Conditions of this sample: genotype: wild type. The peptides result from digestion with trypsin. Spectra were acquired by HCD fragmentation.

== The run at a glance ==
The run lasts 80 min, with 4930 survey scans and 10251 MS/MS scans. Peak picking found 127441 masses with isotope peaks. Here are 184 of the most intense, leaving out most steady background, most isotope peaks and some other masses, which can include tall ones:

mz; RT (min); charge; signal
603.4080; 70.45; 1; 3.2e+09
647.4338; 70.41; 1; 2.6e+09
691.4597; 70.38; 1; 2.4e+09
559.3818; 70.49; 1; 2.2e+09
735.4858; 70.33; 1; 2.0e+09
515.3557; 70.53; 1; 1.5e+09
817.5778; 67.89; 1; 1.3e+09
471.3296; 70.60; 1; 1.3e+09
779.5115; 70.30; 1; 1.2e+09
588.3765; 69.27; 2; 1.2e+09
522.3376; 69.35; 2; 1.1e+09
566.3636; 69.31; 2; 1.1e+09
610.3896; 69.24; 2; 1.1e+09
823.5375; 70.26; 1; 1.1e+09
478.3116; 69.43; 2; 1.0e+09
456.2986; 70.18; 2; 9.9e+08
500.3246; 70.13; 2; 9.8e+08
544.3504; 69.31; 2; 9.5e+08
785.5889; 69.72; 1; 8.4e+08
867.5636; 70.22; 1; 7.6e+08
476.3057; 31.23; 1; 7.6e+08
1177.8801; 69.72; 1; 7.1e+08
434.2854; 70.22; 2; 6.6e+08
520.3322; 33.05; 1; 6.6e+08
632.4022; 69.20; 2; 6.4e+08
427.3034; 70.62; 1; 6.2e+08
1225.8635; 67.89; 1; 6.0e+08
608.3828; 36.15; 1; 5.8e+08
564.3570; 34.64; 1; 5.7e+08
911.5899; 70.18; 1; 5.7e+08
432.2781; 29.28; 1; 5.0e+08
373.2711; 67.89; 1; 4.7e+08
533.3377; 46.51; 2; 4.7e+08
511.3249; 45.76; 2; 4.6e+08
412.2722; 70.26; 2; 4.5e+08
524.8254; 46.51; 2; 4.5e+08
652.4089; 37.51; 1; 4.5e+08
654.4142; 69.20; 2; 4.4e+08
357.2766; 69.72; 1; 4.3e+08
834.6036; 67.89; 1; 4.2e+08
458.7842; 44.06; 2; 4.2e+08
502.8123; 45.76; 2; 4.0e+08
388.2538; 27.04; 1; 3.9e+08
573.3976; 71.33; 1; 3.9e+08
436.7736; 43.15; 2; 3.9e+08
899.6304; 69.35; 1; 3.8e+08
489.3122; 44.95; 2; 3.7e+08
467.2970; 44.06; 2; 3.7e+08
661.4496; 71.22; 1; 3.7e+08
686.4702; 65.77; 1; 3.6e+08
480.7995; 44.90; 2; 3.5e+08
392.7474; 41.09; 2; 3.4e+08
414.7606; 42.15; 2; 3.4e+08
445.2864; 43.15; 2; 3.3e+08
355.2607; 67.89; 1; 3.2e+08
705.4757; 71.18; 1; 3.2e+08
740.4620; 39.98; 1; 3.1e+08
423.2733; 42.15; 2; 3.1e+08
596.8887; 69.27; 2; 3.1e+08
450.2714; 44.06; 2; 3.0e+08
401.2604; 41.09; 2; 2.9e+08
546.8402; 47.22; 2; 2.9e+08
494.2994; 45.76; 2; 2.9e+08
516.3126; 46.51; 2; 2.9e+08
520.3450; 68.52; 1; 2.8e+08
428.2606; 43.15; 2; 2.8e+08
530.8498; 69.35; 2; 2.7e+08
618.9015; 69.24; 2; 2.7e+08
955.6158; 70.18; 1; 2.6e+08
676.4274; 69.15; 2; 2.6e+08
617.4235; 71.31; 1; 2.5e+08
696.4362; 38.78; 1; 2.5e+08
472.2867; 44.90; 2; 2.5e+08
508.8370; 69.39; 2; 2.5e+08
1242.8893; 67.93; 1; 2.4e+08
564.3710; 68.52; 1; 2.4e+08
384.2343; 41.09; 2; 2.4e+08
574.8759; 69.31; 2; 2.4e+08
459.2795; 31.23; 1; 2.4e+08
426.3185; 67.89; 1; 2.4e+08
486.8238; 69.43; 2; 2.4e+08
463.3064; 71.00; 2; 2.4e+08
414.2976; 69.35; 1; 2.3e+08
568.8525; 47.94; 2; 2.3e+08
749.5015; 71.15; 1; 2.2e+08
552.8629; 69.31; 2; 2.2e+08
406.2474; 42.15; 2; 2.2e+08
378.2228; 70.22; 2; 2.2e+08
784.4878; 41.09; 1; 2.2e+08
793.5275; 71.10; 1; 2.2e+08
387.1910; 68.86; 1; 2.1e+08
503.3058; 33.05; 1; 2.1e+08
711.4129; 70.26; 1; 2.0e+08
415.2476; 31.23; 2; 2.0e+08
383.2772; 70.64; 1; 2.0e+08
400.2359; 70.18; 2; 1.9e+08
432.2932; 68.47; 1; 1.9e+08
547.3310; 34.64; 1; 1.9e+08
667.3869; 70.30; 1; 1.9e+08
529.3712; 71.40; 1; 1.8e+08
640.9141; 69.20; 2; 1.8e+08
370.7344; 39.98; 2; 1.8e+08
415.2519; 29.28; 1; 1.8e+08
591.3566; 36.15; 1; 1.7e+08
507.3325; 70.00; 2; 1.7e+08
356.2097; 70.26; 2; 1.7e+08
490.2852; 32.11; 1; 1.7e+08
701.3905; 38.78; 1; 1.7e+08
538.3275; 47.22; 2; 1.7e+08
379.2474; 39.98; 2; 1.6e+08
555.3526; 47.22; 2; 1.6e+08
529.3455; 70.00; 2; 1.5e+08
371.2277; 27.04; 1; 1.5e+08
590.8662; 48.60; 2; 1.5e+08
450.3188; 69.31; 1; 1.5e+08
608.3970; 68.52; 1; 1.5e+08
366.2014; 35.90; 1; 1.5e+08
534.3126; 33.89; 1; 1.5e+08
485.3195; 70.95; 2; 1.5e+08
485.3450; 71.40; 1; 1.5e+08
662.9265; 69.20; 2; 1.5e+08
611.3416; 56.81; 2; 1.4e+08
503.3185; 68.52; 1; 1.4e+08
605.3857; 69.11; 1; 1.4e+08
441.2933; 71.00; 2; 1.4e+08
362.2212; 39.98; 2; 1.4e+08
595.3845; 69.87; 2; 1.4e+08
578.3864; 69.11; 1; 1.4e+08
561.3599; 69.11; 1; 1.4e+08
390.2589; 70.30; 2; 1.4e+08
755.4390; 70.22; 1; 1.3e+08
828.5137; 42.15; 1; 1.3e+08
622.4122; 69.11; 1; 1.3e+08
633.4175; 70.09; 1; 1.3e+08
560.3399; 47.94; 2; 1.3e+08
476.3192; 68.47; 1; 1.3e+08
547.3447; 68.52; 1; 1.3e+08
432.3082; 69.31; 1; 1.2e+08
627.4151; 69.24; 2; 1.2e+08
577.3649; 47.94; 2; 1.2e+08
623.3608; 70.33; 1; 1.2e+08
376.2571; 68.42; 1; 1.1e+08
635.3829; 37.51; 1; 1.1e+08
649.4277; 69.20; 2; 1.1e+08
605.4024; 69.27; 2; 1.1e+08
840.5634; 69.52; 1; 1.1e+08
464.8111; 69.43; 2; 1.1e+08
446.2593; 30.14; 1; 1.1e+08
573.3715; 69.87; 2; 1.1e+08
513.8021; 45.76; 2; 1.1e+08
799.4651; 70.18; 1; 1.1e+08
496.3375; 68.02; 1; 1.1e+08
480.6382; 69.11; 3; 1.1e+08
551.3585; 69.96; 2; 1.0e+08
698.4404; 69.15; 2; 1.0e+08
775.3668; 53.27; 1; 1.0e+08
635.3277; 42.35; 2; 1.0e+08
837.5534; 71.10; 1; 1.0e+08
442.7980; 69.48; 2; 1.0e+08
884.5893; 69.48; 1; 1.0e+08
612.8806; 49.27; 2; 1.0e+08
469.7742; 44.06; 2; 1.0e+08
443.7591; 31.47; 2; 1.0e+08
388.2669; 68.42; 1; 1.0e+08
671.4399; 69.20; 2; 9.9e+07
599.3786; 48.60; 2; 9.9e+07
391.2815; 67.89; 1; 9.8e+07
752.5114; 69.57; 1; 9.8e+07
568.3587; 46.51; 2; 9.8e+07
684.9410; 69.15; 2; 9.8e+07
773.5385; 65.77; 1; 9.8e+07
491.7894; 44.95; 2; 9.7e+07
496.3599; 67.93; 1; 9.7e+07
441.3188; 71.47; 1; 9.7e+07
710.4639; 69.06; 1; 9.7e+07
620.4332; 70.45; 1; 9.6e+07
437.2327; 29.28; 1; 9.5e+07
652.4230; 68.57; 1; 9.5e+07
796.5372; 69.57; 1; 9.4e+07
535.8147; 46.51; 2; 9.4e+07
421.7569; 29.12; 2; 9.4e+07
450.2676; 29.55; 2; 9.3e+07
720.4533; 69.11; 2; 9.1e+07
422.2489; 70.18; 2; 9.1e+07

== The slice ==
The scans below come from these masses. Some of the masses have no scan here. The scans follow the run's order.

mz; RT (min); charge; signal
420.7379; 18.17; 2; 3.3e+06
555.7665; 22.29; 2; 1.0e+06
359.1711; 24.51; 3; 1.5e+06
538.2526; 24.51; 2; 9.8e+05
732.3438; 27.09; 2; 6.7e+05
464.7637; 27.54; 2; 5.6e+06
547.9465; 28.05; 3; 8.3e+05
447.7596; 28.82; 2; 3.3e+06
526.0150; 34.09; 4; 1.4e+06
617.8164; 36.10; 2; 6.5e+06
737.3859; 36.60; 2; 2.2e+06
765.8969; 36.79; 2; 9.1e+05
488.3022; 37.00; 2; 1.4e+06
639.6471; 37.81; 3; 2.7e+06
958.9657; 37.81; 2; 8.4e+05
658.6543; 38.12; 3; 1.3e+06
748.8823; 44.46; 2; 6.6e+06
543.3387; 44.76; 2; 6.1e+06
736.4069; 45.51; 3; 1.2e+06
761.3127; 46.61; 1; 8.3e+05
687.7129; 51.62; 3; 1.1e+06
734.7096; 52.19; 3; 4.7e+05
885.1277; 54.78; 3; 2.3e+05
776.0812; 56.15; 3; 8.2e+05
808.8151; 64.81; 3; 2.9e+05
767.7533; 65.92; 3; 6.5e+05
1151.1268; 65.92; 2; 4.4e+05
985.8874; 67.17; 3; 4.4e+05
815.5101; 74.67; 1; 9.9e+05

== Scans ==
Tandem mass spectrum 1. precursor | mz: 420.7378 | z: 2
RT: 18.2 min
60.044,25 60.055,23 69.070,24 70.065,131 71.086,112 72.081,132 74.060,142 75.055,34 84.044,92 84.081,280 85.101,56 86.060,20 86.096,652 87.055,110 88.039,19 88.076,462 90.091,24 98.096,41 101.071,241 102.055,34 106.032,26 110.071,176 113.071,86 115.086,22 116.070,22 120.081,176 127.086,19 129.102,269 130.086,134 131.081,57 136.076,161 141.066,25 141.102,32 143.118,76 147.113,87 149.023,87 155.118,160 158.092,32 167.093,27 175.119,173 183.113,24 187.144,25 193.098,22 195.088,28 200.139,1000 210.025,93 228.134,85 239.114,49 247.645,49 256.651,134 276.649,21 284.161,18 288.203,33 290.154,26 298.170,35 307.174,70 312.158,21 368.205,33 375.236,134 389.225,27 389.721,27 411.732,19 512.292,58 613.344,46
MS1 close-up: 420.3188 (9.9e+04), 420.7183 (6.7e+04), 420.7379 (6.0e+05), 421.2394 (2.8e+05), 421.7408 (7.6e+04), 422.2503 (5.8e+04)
Rank 1: [+57.0215]-GLTHSIR - 60% / another sequence or form - 40%
Assignments: 200.14 a2, 86.10 imm L/I, 110.07 imm H, 175.12 y1, 74.06 imm T, 256.65 y4^2+, 375.24 y3, 87.06 a1, 228.13 b2, 307.17 y5^2+, 512.29 y4, 247.65 y4-18^2+, 239.11 int(TH), 613.34 y5, 298.17 y5-18^2+, 288.20 y2, 158.09 y1-17, 60.04 imm S, 411.73 parent-18^2+

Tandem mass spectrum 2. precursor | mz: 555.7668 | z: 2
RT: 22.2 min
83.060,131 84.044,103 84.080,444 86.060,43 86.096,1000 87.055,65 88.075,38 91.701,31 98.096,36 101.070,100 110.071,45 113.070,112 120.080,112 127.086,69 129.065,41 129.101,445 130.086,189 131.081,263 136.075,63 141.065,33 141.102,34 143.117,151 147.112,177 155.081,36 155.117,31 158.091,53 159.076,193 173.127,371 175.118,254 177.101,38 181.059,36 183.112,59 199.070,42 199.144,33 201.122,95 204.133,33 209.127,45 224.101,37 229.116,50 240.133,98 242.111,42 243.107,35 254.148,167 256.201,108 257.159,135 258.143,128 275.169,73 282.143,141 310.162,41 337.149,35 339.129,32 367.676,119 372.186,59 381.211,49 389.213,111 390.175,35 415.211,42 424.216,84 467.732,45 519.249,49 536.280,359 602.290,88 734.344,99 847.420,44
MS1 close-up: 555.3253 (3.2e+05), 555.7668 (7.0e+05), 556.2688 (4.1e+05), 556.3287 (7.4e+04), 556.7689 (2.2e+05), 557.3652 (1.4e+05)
Rank 1: ASLDM[+57.0215]FNQK - 60% / ASLD[+57.0215]MFNQK - 15% / another sequence or form - 25%
The site of the modification is ambiguous.
Assignments, assuming the first: 86.10 imm L/I, 129.10 y1-18, 84.08 imm K-17, 173.13 int(SL-28), 536.28 y4, 131.08 a2, 159.08 b2, 130.09 y1-17, 147.11 y1, 254.15 b3-18, 257.16 y2-18, 258.14 y2-17, 120.08 imm F, 389.21 y3, 84.04 imm Q-17, 101.07 imm Q, 201.12 int(SL), 275.17 y2, 87.06 imm N, 372.19 y3-17, 183.11 int(SL-18), 229.12 int(LD), 519.25 y4-17, 390.18 int(FNQ), 243.11 int(NQ), 141.07 b2-18

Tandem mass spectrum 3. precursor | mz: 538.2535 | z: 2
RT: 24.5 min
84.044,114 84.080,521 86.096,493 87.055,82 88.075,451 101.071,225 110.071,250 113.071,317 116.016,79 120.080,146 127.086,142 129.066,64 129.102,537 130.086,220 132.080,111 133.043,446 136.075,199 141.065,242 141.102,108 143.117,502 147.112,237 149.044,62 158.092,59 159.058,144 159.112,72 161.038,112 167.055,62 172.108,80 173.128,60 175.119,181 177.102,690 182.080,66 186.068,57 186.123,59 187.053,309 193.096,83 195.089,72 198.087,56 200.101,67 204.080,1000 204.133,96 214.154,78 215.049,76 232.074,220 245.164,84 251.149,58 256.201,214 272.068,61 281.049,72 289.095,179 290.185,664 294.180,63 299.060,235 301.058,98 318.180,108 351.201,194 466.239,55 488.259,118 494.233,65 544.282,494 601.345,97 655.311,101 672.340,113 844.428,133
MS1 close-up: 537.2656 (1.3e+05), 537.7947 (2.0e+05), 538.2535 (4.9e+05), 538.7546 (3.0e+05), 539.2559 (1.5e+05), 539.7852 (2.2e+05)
Rank 1: C[+57.0215]AGADIHGFK - 95%
Assignments: 204.08 a2, 129.10 y1-18, 84.08 imm K-17, 86.10 imm L/I, 133.04 a1, 110.07 imm H, 147.11 y1, 232.07 b2, 130.09 y1-17, 351.20 y3, 289.10 b3, 120.08 imm F, 844.43 y8, 488.26 y4, 601.35 y5, 200.10 int(AGA), 294.18 y2

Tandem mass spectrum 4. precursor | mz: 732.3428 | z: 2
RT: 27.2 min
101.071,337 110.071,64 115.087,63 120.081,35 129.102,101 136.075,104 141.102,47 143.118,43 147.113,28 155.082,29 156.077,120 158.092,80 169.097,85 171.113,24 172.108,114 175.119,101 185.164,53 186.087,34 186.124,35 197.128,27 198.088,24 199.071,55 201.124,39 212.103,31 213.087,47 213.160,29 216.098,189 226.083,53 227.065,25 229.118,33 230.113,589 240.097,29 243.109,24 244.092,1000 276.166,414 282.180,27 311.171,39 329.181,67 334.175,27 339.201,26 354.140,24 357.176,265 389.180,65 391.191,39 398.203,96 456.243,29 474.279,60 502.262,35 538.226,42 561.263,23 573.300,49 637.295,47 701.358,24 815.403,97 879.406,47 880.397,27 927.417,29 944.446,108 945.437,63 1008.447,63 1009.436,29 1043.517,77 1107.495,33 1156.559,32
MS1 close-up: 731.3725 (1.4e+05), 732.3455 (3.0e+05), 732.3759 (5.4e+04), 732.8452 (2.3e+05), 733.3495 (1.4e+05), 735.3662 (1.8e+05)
Rank 1: [+57.0215]-ADIVENQVM[+15.9949]DTR - 70% / another sequence or form - 30%
Assignments: 244.09 b2, 276.17 y2, 101.07 a1, 357.18 b3, 216.10 a2, 944.45 y8-64, 175.12 y1, 815.40 y7-64, 158.09 y1-17, 329.18 a3, 1008.45 y8, 185.16 int(IV-28), 226.08 b2-18, 573.30 y5-64, 879.41 y7, 637.30 y5, 538.23 y4, 391.19 y3, 201.12 int(DI-28), 1107.50 y9, 229.12 int(DI), 456.24 b4, 213.16 int(IV), 701.36 y6-64, 243.11 int(NQ)

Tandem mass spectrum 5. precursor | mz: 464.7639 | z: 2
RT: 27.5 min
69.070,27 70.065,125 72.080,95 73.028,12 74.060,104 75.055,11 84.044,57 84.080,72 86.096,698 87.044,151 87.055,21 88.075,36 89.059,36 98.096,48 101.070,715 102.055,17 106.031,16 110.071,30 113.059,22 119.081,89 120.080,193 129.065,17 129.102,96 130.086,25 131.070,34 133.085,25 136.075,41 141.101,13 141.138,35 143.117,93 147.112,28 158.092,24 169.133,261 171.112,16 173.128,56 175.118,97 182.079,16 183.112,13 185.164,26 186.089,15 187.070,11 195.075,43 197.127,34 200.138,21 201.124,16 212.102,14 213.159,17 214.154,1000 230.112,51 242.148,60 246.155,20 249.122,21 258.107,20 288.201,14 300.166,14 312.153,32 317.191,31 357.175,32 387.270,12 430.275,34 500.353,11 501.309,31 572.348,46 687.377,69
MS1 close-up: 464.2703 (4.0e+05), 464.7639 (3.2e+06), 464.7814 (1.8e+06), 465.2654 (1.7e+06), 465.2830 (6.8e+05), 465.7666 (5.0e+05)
Rank 1: [+57.0215]-AIDAALAAR - 75% / another sequence or form - 25%
Assignments: 214.15 a2, 101.07 a1, 86.10 imm L/I, 175.12 y1, 687.38 y7, 242.15 b2, 572.35 y6, 430.28 y4, 357.18 b3, 317.19 y3, 501.31 y5, 158.09 y1-17, 246.16 y2, 258.11 int(DAA), 129.07 b1, 300.17 y3-17, 187.07 int(DA)

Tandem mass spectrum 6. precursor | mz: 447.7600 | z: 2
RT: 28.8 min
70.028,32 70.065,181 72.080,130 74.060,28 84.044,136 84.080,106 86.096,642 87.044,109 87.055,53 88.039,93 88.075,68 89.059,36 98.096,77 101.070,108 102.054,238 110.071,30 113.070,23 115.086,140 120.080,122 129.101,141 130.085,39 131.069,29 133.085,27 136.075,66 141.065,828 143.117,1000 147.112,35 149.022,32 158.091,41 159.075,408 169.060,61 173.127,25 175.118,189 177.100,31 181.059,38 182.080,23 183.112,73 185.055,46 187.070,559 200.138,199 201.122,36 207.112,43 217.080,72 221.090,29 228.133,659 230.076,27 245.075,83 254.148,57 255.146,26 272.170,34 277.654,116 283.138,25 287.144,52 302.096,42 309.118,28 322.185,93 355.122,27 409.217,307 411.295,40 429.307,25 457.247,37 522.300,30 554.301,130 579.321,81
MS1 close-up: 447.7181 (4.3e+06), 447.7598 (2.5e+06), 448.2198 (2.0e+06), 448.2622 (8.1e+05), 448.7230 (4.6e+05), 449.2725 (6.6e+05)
Rank 1: [+57.0215]-LGLPGQPR - 50% / another sequence or form - 50%
Assignments: 143.12 a1, 228.13 b2, 86.10 imm L/I, 200.14 a2, 175.12 y1, 70.07 imm P, 84.04 imm Q-17, 554.30 y5, 277.65 y5^2+, 101.07 imm Q, 158.09 y1-17, 457.25 y4, 272.17 y2, 255.15 y2-17, 283.14 int(PGQ)

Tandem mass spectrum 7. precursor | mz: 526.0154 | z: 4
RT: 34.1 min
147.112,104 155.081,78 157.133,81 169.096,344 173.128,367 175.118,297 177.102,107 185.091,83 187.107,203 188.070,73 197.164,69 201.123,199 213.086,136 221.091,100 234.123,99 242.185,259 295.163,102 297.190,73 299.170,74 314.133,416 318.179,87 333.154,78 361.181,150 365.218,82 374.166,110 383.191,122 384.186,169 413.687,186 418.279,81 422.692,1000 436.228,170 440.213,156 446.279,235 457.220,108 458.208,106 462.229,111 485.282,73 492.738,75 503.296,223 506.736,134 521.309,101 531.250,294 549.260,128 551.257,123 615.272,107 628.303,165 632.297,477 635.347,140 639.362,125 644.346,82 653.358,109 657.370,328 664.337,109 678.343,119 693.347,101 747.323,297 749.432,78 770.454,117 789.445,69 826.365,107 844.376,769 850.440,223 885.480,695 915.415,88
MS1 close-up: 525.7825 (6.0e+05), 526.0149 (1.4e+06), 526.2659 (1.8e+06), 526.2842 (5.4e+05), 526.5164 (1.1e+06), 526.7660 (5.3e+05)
Rank 1: not identified

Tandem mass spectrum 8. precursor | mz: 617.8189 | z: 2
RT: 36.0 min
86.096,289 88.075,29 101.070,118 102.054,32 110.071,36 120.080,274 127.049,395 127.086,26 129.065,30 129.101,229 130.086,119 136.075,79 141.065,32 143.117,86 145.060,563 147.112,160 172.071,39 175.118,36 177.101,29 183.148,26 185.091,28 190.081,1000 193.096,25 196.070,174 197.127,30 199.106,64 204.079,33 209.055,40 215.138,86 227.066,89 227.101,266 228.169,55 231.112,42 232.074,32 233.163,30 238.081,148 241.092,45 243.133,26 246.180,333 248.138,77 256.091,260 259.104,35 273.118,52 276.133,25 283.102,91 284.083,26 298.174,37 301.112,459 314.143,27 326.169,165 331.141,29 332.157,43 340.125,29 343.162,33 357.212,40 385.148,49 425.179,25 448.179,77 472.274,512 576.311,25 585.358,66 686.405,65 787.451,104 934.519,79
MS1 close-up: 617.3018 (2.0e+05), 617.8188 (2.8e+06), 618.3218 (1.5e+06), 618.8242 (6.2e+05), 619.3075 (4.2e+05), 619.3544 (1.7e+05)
Rank 1: [+57.0215]-DQFTTLPEVK - 70% / another sequence or form - 30%
Assignments: 145.06 a1, 472.27 y4, 301.11 b2, 246.18 y2, 86.10 imm L/I, 120.08 imm F, 227.10 int(PE), 129.10 y1-18, 326.17 int(PEV), 147.11 y1, 130.09 y1-17, 101.07 imm Q, 787.45 y7, 283.10 b2-18, 215.14 int(TL), 934.52 y8, 248.14 int(QF-28), 448.18 b3, 585.36 y5, 686.41 y6, 199.11 int(PE-28), 228.17 y2-18, 273.12 a2, 357.21 y3-18, 102.05 imm E, 197.13 int(TL-18), 284.08 b2-17, 276.13 int(QF)

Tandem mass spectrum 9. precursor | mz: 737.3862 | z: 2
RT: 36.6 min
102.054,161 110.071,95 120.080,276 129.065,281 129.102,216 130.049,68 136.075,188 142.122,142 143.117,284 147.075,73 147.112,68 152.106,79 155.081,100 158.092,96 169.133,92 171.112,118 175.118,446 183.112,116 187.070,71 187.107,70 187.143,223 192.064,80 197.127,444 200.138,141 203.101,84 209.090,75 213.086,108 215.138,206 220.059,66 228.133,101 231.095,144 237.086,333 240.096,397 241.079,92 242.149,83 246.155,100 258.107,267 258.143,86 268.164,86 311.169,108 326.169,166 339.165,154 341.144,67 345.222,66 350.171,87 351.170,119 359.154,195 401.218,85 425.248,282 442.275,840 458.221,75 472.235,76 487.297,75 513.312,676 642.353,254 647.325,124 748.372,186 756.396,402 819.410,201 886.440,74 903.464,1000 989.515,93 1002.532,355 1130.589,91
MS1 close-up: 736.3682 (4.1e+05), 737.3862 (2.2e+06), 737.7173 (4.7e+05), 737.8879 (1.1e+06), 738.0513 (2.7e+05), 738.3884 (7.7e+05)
Rank 1: LTEQVFNEAPGIR - 99%
Assignments: 903.46 y8, 442.28 y4, 513.31 y5, 175.12 y1, 197.13 b2-18, 756.40 y7, 240.10 int(EQ-18), 1002.53 y9, 143.12 int(GI-28), 425.25 y4-17, 120.08 imm F, 258.11 int(EQ), 642.35 y6, 187.14 a2, 215.14 b2, 359.15 int(TEQ), 326.17 b3-18, 102.05 imm E, 231.10 int(TE), 200.14 int(QV-28), 171.11 int(GI), 213.09 int(TE-18), 228.13 int(QV), 155.08 int(PG), 158.09 y1-17, 1130.59 y10, 268.16 int(PGI), 203.10 int(TE-28), 472.24 b4, 458.22 int(TEQV), 886.44 y8-17, 341.14 int(TEQ-18), 345.22 y3

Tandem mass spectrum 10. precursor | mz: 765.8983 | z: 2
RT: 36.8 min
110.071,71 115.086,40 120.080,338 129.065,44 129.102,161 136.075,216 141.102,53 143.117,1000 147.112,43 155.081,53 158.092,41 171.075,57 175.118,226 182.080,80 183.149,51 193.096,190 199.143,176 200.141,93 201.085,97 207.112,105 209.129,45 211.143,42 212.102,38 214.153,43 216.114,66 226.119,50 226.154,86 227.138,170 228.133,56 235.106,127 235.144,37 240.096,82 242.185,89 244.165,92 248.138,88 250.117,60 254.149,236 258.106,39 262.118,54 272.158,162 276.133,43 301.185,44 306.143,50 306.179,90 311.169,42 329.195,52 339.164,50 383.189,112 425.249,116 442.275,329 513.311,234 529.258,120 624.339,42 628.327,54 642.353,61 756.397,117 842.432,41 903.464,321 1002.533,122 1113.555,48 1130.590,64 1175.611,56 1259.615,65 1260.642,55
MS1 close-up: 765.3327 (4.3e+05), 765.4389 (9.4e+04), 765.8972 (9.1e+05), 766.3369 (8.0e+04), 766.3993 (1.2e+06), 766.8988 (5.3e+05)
Against scan 9, the neutral mass is about 57.02 Da heavier. The peaks in common include scan 9's y1, y4, y5, y6, y7, y8, y9 and y10. Shifted by that mass: that scan's b2 to 272.16, b4 to 529.26.
Rank 1: [+57.0215]-LTEQVFNEAPGIR - 70% / another sequence or form - 30%
Assignments: 143.12 a1, 120.08 imm F, 442.28 y4, 903.46 y8, 254.15 b2-18, 513.31 y5, 175.12 y1, 272.16 b2, 1002.53 y9, 529.26 b4, 756.40 y7, 425.25 y4-17, 383.19 b3-18, 201.09 int(EA), 244.17 a2, 240.10 int(EQ-18), 1130.59 y10, 642.35 y6, 228.13 int(QV), 262.12 int(FN), 628.33 b5, 155.08 int(PG), 226.12 int(APG), 1113.56 y10-17, 624.34 y6-18, 158.09 y1-17, 258.11 int(EQ)

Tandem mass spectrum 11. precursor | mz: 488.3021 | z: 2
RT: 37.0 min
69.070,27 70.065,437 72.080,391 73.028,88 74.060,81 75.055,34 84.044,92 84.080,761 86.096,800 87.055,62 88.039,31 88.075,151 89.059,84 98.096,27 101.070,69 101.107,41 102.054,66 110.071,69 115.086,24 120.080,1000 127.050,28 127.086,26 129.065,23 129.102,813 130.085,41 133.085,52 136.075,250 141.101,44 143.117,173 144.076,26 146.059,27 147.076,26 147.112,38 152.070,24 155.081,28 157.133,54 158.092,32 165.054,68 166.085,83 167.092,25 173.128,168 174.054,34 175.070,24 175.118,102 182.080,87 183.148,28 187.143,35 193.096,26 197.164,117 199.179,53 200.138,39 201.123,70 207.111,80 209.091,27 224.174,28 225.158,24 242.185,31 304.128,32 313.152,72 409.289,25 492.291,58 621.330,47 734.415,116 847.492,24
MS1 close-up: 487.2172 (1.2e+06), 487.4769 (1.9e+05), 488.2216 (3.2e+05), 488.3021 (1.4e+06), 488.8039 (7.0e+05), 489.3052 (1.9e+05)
Rank 1: KILEFLGR - 80% / KILEFIGR - 10% / KLLEFLGR - 10%
The sequence fits with Ile and with Leu.
Assignments, assuming the first: 120.08 imm F, 86.10 imm L/I, 84.08 imm K-17, 734.42 y6, 175.12 y1, 84.04 imm E-18, 102.05 imm E, 492.29 y4, 621.33 y5, 101.11 a1, 158.09 y1-17, 242.19 b2, 224.17 b2-18, 225.16 b2-17, 847.49 y7

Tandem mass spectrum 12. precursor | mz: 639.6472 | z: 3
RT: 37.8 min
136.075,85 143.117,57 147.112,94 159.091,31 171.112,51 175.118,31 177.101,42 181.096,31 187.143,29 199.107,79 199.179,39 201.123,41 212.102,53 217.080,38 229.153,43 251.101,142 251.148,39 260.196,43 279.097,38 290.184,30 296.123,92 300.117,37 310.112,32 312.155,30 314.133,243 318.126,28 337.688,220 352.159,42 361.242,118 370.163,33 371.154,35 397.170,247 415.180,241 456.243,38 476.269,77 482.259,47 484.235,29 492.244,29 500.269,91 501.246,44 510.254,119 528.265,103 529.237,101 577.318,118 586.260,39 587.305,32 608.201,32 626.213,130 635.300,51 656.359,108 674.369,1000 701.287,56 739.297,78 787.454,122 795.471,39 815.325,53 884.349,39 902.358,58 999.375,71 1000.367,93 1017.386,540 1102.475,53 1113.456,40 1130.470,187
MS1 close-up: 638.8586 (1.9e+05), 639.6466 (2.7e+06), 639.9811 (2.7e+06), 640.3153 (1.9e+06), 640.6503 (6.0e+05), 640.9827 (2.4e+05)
Rank 1: DYLHGDNSDIIPTDTIK - 99%
Assignments: 674.37 y6, 1017.39 b9, 314.13 int(PTD), 415.18 int(PTDT), 337.69 y6^2+, 1130.47 b10, 251.10 a2, 787.45 y7, 577.32 y5, 361.24 y3, 656.36 y6-18, 528.27 int(PTDTI), 529.24 b4, 147.11 y1, 1000.37 b9-17, 296.12 int(PTD-18), 136.08 imm Y, 199.11 int(PT), 476.27 y4, 999.38 b9-18, 902.36 b8, 701.29 b6, 1102.48 a10, 815.33 b7, 171.11 int(PT-28), 501.25 a4, 260.20 y2, 251.15 int(LH), 586.26 b5, 884.35 b8-18, 217.08 int(TD), 279.10 b2, 300.12 int(TDT-18), 310.11 int(HGD), 181.10 int(PT-18), 318.13 int(TDT)

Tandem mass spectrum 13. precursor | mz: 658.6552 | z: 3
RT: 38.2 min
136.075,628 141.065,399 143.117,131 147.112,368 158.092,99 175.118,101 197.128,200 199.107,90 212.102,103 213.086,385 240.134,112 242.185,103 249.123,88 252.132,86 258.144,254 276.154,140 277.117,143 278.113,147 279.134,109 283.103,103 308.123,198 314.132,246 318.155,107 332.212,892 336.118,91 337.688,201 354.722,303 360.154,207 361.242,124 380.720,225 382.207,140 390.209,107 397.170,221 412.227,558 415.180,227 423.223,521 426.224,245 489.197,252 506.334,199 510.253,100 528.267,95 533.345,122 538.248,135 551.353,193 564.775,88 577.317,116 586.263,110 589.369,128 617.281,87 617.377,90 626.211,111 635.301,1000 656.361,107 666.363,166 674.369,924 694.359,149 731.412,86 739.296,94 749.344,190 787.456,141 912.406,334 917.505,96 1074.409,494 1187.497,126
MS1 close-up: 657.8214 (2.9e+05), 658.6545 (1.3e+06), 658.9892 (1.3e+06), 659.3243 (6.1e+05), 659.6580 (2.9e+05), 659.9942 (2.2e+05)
Compared with scan 12, this peptide measures about 57.02 Da heavier. Shared peaks include that scan's y1, y3, y5, y6, y6^2+ and y7. Shifted by that mass: scan 12's b2 to 336.12, b4 to 586.26, b9 to 1074.41, b10 to 1187.50.
Rank 1: [+57.0215]-DYLHGDNSDIIPTDTIK - 65% / another sequence or form - 35%
Assignments: 674.37 y6, 136.08 imm Y, 1074.41 b9, 147.11 y1, 314.13 int(PTD), 415.18 int(PTDT), 337.69 y6^2+, 308.12 a2, 787.46 y7, 1187.50 b10, 361.24 y3, 577.32 y5, 586.26 b4, 656.36 y6-18, 242.19 y2-18, 528.27 int(PTDTI), 336.12 b2

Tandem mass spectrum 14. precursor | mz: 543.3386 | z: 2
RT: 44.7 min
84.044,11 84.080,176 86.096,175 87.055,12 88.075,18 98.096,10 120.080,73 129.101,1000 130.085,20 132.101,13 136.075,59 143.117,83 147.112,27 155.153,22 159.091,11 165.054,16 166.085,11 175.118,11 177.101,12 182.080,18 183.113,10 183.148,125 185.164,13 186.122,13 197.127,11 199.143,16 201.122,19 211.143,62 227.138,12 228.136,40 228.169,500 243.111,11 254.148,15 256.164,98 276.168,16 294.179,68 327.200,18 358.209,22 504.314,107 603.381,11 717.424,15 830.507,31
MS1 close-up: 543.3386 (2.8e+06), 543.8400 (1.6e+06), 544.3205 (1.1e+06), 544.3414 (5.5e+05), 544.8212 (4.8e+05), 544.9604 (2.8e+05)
Rank 1: [+57.0215]-VVINVPIFK - 75% / another sequence or form - 25%
Assignments: 129.10 a1, 228.17 a2, 84.08 imm K-17, 86.10 imm L/I, 183.15 int(PI-28), 504.31 y4, 256.16 b2, 120.08 imm F, 294.18 y2, 211.14 int(PI), 830.51 y7, 147.11 y1, 358.21 int(PIF), 130.09 y1-17, 327.20 int(VIN), 276.17 y2-18, 717.42 y6, 87.06 imm N, 197.13 int(VP), 603.38 y5

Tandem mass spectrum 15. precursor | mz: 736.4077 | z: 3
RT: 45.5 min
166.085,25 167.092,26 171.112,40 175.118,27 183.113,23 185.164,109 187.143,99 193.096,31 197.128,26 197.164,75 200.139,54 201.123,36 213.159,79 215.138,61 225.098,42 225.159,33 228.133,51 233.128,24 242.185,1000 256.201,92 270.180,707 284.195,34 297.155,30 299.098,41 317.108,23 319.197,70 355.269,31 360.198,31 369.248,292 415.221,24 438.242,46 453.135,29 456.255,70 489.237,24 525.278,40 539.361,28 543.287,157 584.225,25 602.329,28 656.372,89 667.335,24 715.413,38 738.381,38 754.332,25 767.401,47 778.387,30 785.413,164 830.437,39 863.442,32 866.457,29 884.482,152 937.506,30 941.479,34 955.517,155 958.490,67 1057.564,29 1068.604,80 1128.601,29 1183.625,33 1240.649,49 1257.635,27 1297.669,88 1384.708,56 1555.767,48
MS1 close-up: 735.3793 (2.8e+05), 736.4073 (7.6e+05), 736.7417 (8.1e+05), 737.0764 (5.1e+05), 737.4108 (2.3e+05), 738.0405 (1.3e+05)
Rank 1: [+57.0215]-VIVIGIGNSGGDLAVEISHTAK - 70% / another sequence or form - 30%
Assignments: 242.19 a2, 270.18 b2, 369.25 b3, 785.41 y7, 543.29 y5, 955.52 y9, 884.48 y8, 185.16 int(IV-28), 656.37 y6, 1297.67 y13, 1068.60 y10, 213.16 int(IV), 319.20 y3, 456.26 y4, 1384.71 y14, 200.14 y2-18, 228.13 int(GIG), 1240.65 y12, 1555.77 y16, 767.40 y7-18, 438.24 y4-18, 225.10 int(SH), 171.11 int(IG), 525.28 y5-18, 201.12 y2-17, 284.20 int(IGI), 1183.63 y11, 863.44 y18^2+, 778.39 y16^2+, 937.51 y9-18, 317.11 int(SGGD)

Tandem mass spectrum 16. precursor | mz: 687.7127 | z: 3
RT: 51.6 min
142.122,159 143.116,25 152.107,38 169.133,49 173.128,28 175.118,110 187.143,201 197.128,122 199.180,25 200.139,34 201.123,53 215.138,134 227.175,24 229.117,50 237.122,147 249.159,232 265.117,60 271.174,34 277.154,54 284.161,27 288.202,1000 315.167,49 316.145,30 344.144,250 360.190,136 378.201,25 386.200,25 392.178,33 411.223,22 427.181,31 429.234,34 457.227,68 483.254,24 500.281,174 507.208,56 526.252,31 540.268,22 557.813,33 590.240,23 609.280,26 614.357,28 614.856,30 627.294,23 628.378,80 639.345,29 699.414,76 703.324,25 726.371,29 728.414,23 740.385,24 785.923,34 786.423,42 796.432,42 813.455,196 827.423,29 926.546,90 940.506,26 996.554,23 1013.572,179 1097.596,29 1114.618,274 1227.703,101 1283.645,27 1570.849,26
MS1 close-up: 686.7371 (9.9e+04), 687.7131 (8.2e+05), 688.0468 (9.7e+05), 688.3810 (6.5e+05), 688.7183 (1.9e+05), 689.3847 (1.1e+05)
Rank 1: ITYIDDLLTSINAKPDLR - 99%
Assignments: 288.20 y2, 1114.62 y10, 344.14 int(IDD), 249.16 int(YI-28), 187.14 a2, 813.46 y7, 1013.57 y9, 500.28 y4, 237.12 int(TY-28), 360.19 b3-18, 215.14 b2, 197.13 b2-18, 175.12 y1, 1227.70 y11, 926.55 y8, 628.38 y5, 699.41 y6, 457.23 int(IDDL), 265.12 int(TY), 507.21 int(YIDD), 277.15 int(YI), 201.12 int(SI), 229.12 int(ID), 315.17 int(SIN), 786.42 y14^2+ isotope, 796.43 y7-17, 200.14 int(AK), 271.17 y2-17, 785.92 y14^2+, 392.18 int(YID), 557.81 y10^2+, 614.86 y11^2+ isotope, 1097.60 y10-17, 173.13 int(SI-28), 614.36 y11^2+, 1570.85 y14, 386.20 y3-17, 378.20 b3, 199.18 int(LL-28), 703.32 b6-18, 227.18 int(LL), 483.25 y4-17, 728.41 y13^2+, 996.55 y9-17

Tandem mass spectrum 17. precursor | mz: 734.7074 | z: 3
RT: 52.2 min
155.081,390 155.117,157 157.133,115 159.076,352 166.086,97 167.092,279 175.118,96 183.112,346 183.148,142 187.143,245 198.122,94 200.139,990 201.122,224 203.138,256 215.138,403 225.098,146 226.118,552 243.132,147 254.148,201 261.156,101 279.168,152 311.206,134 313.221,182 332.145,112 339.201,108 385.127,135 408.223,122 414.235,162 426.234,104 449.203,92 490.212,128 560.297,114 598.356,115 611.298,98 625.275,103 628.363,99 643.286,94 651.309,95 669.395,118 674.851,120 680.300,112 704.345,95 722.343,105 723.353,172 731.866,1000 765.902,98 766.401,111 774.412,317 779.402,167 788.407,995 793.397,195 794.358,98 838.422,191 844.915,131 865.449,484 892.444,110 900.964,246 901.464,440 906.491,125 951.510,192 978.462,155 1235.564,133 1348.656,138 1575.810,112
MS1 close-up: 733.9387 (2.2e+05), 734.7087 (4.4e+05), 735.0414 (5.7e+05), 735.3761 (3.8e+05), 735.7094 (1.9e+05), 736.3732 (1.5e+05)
Rank 1: not identified

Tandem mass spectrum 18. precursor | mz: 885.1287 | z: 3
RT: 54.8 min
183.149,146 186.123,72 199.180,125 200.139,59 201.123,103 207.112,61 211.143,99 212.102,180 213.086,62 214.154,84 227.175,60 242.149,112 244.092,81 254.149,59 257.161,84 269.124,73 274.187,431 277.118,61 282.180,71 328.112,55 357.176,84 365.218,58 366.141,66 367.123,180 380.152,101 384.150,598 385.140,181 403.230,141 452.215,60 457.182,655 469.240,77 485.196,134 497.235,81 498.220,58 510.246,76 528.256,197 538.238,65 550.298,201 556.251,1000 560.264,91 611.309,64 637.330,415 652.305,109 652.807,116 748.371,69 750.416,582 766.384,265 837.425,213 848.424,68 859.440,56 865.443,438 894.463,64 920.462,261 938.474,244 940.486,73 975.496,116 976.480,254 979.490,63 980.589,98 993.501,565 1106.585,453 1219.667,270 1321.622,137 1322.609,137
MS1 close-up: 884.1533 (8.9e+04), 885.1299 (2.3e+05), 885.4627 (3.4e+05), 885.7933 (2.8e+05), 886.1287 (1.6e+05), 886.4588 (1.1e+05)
Rank 1: [+57.0215]-FDHVPLATPNGDILIQDLSFEVR - 60% / FDH[+57.0215]VPLATPNGDILIQDLSFEVR - 15% / another sequence or form - 25%
The site of the modification is ambiguous.
Assignments, assuming the first: 556.25 b4, 457.18 b3, 384.15 int(PNGD), 750.42 y6, 993.50 y8, 1106.59 y9, 865.44 y7, 274.19 y2, 637.33 y5, 1219.67 y10, 766.38 b6, 920.46 b8-18, 976.48 y8-17, 938.47 b8, 837.43 b7, 550.30 y4, 528.26 a4, 212.10 int(PN), 183.15 int(PL-28), 403.23 y3, 1321.62 b12, 199.18 int(IL-28), 975.50 y8-18, 652.81 b12-18^2+ isotope, 242.15 int(IQ), 652.31 b12-18^2+, 201.12 int(LS), 211.14 int(PL), 357.18 int(IQD), 257.16 y2-17, 214.15 int(IQ-28), 497.24 int(PNGDI), 244.09 int(QD), 269.12 int(PNG), 282.18 int(PLA), 748.37 b6-18, 538.24 b4-18, 277.12 int(FE), 227.18 int(IL)

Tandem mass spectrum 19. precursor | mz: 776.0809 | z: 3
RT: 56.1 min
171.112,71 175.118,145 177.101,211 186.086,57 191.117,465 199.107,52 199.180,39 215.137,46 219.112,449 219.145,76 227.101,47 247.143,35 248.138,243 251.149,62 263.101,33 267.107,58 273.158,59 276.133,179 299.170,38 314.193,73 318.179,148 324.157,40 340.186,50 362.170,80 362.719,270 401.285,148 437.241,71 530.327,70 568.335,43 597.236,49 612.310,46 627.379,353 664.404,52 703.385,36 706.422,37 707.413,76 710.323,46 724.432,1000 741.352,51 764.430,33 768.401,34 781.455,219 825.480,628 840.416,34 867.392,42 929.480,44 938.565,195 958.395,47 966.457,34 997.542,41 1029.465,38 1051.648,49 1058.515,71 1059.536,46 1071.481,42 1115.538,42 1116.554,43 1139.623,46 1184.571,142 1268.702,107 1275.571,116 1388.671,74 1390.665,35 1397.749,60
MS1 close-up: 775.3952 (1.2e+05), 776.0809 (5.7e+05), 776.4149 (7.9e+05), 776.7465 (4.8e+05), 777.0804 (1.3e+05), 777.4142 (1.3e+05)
Rank 1: AFVFDVLHEGC[+57.0215]LITPPELLR - 99%
Assignments: 724.43 y6, 825.48 y7, 191.12 a2, 219.11 b2, 627.38 y5, 362.72 y6^2+, 938.57 y8, 318.18 b3, 401.29 y3, 175.12 y1, 1275.57 b11, 1268.70 y11, 362.17 int(VFD), 1388.67 b12, 314.19 y5^2+, 171.11 int(TP-28), 530.33 y4, 251.15 int(LH), 1397.75 y12, 267.11 int(HE), 199.11 int(TP), 340.19 int(PEL), 1051.65 y9, 227.10 int(PE), 215.14 int(IT), 929.48 b8, 1115.54 b10, 706.42 y6-18, 247.14 int(FV), 263.10 int(FD)

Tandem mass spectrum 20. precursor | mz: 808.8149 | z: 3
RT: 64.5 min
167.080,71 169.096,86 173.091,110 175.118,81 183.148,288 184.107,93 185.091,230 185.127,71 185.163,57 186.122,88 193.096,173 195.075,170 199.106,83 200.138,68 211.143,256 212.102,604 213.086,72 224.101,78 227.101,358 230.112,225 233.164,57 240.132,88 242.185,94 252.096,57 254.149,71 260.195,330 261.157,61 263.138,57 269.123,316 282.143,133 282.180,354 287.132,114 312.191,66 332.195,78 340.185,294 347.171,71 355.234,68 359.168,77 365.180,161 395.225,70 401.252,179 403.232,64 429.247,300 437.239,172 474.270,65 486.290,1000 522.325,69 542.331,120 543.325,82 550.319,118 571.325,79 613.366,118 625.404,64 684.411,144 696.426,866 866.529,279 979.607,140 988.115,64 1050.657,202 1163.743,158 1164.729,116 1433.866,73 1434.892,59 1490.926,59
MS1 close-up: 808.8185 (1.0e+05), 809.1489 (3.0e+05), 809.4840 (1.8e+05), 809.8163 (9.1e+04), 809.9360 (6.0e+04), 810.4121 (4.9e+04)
Rank 1: [+57.0215]-ATGYPLAFIAAKIALGIPLPEIK - 40% / another sequence or form - 60%
Assignments: 486.29 y4, 696.43 y6, 212.10 b2-18, 227.10 int(PE), 282.18 int(PLA), 260.20 y2, 269.12 b3-18, 429.25 int(PLAF), 340.19 int(LPE), 183.15 int(PL-28), 866.53 y8, 211.14 int(PL), 230.11 b2, 1050.66 y10, 437.24 int(PLPE), 1163.74 y11, 979.61 y9, 542.33 int(PLAFI), 613.37 int(PLAFIA), 550.32 int(PLPEI), 287.13 b3, 242.19 y2-18, 199.11 int(PE-28), 332.20 int(LAF), 185.13 int(LA), 200.14 int(AK), 355.23 int(IALG), 403.23 int(AFIA), 988.12 y19^2+, 261.16 int(FI), 233.16 int(FI-28)

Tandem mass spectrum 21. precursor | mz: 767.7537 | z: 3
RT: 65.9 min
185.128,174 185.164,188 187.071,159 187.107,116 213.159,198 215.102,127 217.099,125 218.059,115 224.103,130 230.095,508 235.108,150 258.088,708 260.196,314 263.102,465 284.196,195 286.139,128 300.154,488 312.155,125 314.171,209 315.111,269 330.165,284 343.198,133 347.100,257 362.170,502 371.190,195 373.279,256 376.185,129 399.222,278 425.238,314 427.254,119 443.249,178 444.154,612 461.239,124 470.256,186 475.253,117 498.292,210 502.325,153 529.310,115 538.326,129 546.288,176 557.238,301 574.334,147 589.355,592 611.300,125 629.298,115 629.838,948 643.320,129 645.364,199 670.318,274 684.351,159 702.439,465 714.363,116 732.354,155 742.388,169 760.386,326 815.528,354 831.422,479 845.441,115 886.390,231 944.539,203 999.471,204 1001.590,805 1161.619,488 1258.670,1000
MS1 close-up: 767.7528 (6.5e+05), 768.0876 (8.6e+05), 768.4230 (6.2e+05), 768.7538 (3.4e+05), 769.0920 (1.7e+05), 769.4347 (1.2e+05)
Rank 1: FDVVLADALVPC[+57.0215]GELLSELLK - 99%
Assignments: 1258.67 y11, 629.84 y11^2+, 1001.59 y9, 258.09 int(PC[+57.0215]), 444.15 int(PC[+57.0215]GE), 589.36 y5, 230.10 int(PC[+57.0215]-28), 362.17 b3, 1161.62 y10, 300.15 int(LAD), 831.42 b8, 702.44 y6, 263.10 b2, 815.53 y7, 760.39 b7, 260.20 y2, 557.24 int(PC[+57.0215]GEL), 330.17 int(LSE), 399.22 int(VLAD), 670.32 int(PC[+57.0215]GELL), 315.11 int(PC[+57.0215]G), 347.10 int(C[+57.0215]GE), 373.28 y3, 314.17 int(DVV), 645.36 b6, 213.16 int(VL), 284.20 int(VLA), 371.19 int(LADA), 185.16 int(VL-28), 443.25 int(ELLS), 185.13 int(LA), 187.07 int(AD), 502.33 y4, 235.11 a2, 215.10 int(DV), 312.16 int(LSE-18), 461.24 b4, 427.25 int(DVVL), 187.11 int(DV-28), 218.06 int(C[+57.0215]G)

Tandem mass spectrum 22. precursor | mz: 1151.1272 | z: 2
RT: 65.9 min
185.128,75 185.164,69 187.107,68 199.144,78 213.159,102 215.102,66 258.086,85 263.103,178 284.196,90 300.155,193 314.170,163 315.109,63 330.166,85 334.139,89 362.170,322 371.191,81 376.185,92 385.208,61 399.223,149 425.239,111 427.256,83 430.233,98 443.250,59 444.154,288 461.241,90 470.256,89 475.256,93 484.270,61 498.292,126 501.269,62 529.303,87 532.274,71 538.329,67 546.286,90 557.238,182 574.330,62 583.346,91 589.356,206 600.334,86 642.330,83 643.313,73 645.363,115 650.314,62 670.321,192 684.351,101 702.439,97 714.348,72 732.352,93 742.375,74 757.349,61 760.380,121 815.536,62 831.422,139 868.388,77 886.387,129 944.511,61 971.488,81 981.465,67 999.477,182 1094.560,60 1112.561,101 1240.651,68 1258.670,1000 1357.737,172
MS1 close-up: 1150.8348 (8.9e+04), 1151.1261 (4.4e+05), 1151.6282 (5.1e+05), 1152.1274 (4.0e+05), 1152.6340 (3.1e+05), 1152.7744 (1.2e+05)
Same neutral mass as scan 21, at another charge and at about the same time. Recurring here: scan 21's b4, b6, b7, b8, y5, y6, y7 and y11.
Rank 1: FDVVLADALVPC[+57.0215]GELLSELLK - 99%
Assignments: 1258.67 y11, 362.17 b3, 444.15 int(PC[+57.0215]GE), 589.36 y5, 300.16 int(LAD), 670.32 int(PC[+57.0215]GELL), 557.24 int(PC[+57.0215]GEL), 263.10 b2, 1357.74 y12, 314.17 int(DVV), 399.22 int(VLAD), 831.42 b8, 760.38 b7, 645.36 b6, 702.44 y6, 284.20 int(VLA), 461.24 b4, 330.17 int(LSE), 427.26 int(DVVL), 371.19 int(LADA), 742.38 b7-18, 1240.65 y11-18, 315.11 int(PC[+57.0215]G), 574.33 b5, 815.54 y7, 944.51 b9, 443.25 int(ELLS)

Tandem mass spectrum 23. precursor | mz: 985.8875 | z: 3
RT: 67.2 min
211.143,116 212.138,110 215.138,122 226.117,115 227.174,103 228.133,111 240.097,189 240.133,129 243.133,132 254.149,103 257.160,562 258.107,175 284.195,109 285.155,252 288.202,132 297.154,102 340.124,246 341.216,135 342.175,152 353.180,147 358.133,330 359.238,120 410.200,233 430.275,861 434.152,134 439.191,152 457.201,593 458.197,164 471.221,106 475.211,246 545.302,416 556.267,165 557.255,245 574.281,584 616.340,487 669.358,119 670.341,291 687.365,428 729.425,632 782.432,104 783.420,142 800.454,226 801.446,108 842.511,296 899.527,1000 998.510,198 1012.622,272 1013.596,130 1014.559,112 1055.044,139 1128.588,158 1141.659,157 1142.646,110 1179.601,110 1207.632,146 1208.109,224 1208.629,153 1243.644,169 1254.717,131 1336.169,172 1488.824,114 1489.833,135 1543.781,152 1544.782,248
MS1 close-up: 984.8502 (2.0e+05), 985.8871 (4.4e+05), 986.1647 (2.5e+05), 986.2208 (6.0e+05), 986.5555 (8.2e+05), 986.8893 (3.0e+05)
Rank 1: [+57.0215]-SGSSVVLIVNNLGGLSFLELGIIADAAIR - 50% / another sequence or form - 50%
Assignments: 899.53 b9, 430.28 y4, 729.43 y7, 457.20 b5-18, 574.28 b6, 616.34 y6, 687.37 b7, 545.30 y5, 358.13 b4-18, 842.51 y8, 1012.62 y10, 285.16 int(NLG), 475.21 b5, 800.45 b8, 258.11 int(ADA), 556.27 b6-18, 1141.66 y11, 342.18 int(NNL), 1489.83 y14 isotope, 341.22 int(LGGL), 243.13 int(LE), 288.20 y2, 1254.72 y12, 215.14 int(LE-28), 359.24 y3, 669.36 b7-18, 1488.82 y14, 228.13 int(NL), 284.20 int(LGI), 782.43 b8-18, 227.17 int(LI)

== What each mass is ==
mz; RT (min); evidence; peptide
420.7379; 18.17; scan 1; [+57.0215]-GLTHSIR (uncertain)
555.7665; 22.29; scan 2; ASLDM[+57.0215]FNQK (uncertain)
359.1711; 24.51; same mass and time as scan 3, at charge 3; C[+57.0215]AGADIHGFK
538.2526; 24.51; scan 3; C[+57.0215]AGADIHGFK
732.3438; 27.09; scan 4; [+57.0215]-ADIVENQVM[+15.9949]DTR (uncertain)
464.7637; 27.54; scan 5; [+57.0215]-AIDAALAAR (uncertain)
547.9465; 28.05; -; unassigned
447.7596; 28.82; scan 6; [+57.0215]-LGLPGQPR (only a guess)
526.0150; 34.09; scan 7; unassigned
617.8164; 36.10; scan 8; [+57.0215]-DQFTTLPEVK (uncertain)
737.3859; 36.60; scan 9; LTEQVFNEAPGIR
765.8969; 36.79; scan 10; [+57.0215]-LTEQVFNEAPGIR (uncertain)
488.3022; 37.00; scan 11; KILEFLGR (I or L uncertain)
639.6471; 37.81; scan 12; DYLHGDNSDIIPTDTIK
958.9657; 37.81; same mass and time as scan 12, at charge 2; DYLHGDNSDIIPTDTIK
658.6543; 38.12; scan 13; [+57.0215]-DYLHGDNSDIIPTDTIK (uncertain)
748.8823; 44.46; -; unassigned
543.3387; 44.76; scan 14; [+57.0215]-VVINVPIFK (uncertain)
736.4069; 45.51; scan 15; [+57.0215]-VIVIGIGNSGGDLAVEISHTAK (uncertain)
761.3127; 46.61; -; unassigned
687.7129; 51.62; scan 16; ITYIDDLLTSINAKPDLR
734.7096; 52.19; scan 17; unassigned
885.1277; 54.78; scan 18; [+57.0215]-FDHVPLATPNGDILIQDLSFEVR (uncertain)
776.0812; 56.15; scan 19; AFVFDVLHEGC[+57.0215]LITPPELLR
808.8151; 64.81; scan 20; [+57.0215]-ATGYPLAFIAAKIALGIPLPEIK (only a guess)
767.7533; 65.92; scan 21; FDVVLADALVPC[+57.0215]GELLSELLK
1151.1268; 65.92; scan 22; FDVVLADALVPC[+57.0215]GELLSELLK
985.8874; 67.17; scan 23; [+57.0215]-SGSSVVLIVNNLGGLSFLELGIIADAAIR (uncertain)
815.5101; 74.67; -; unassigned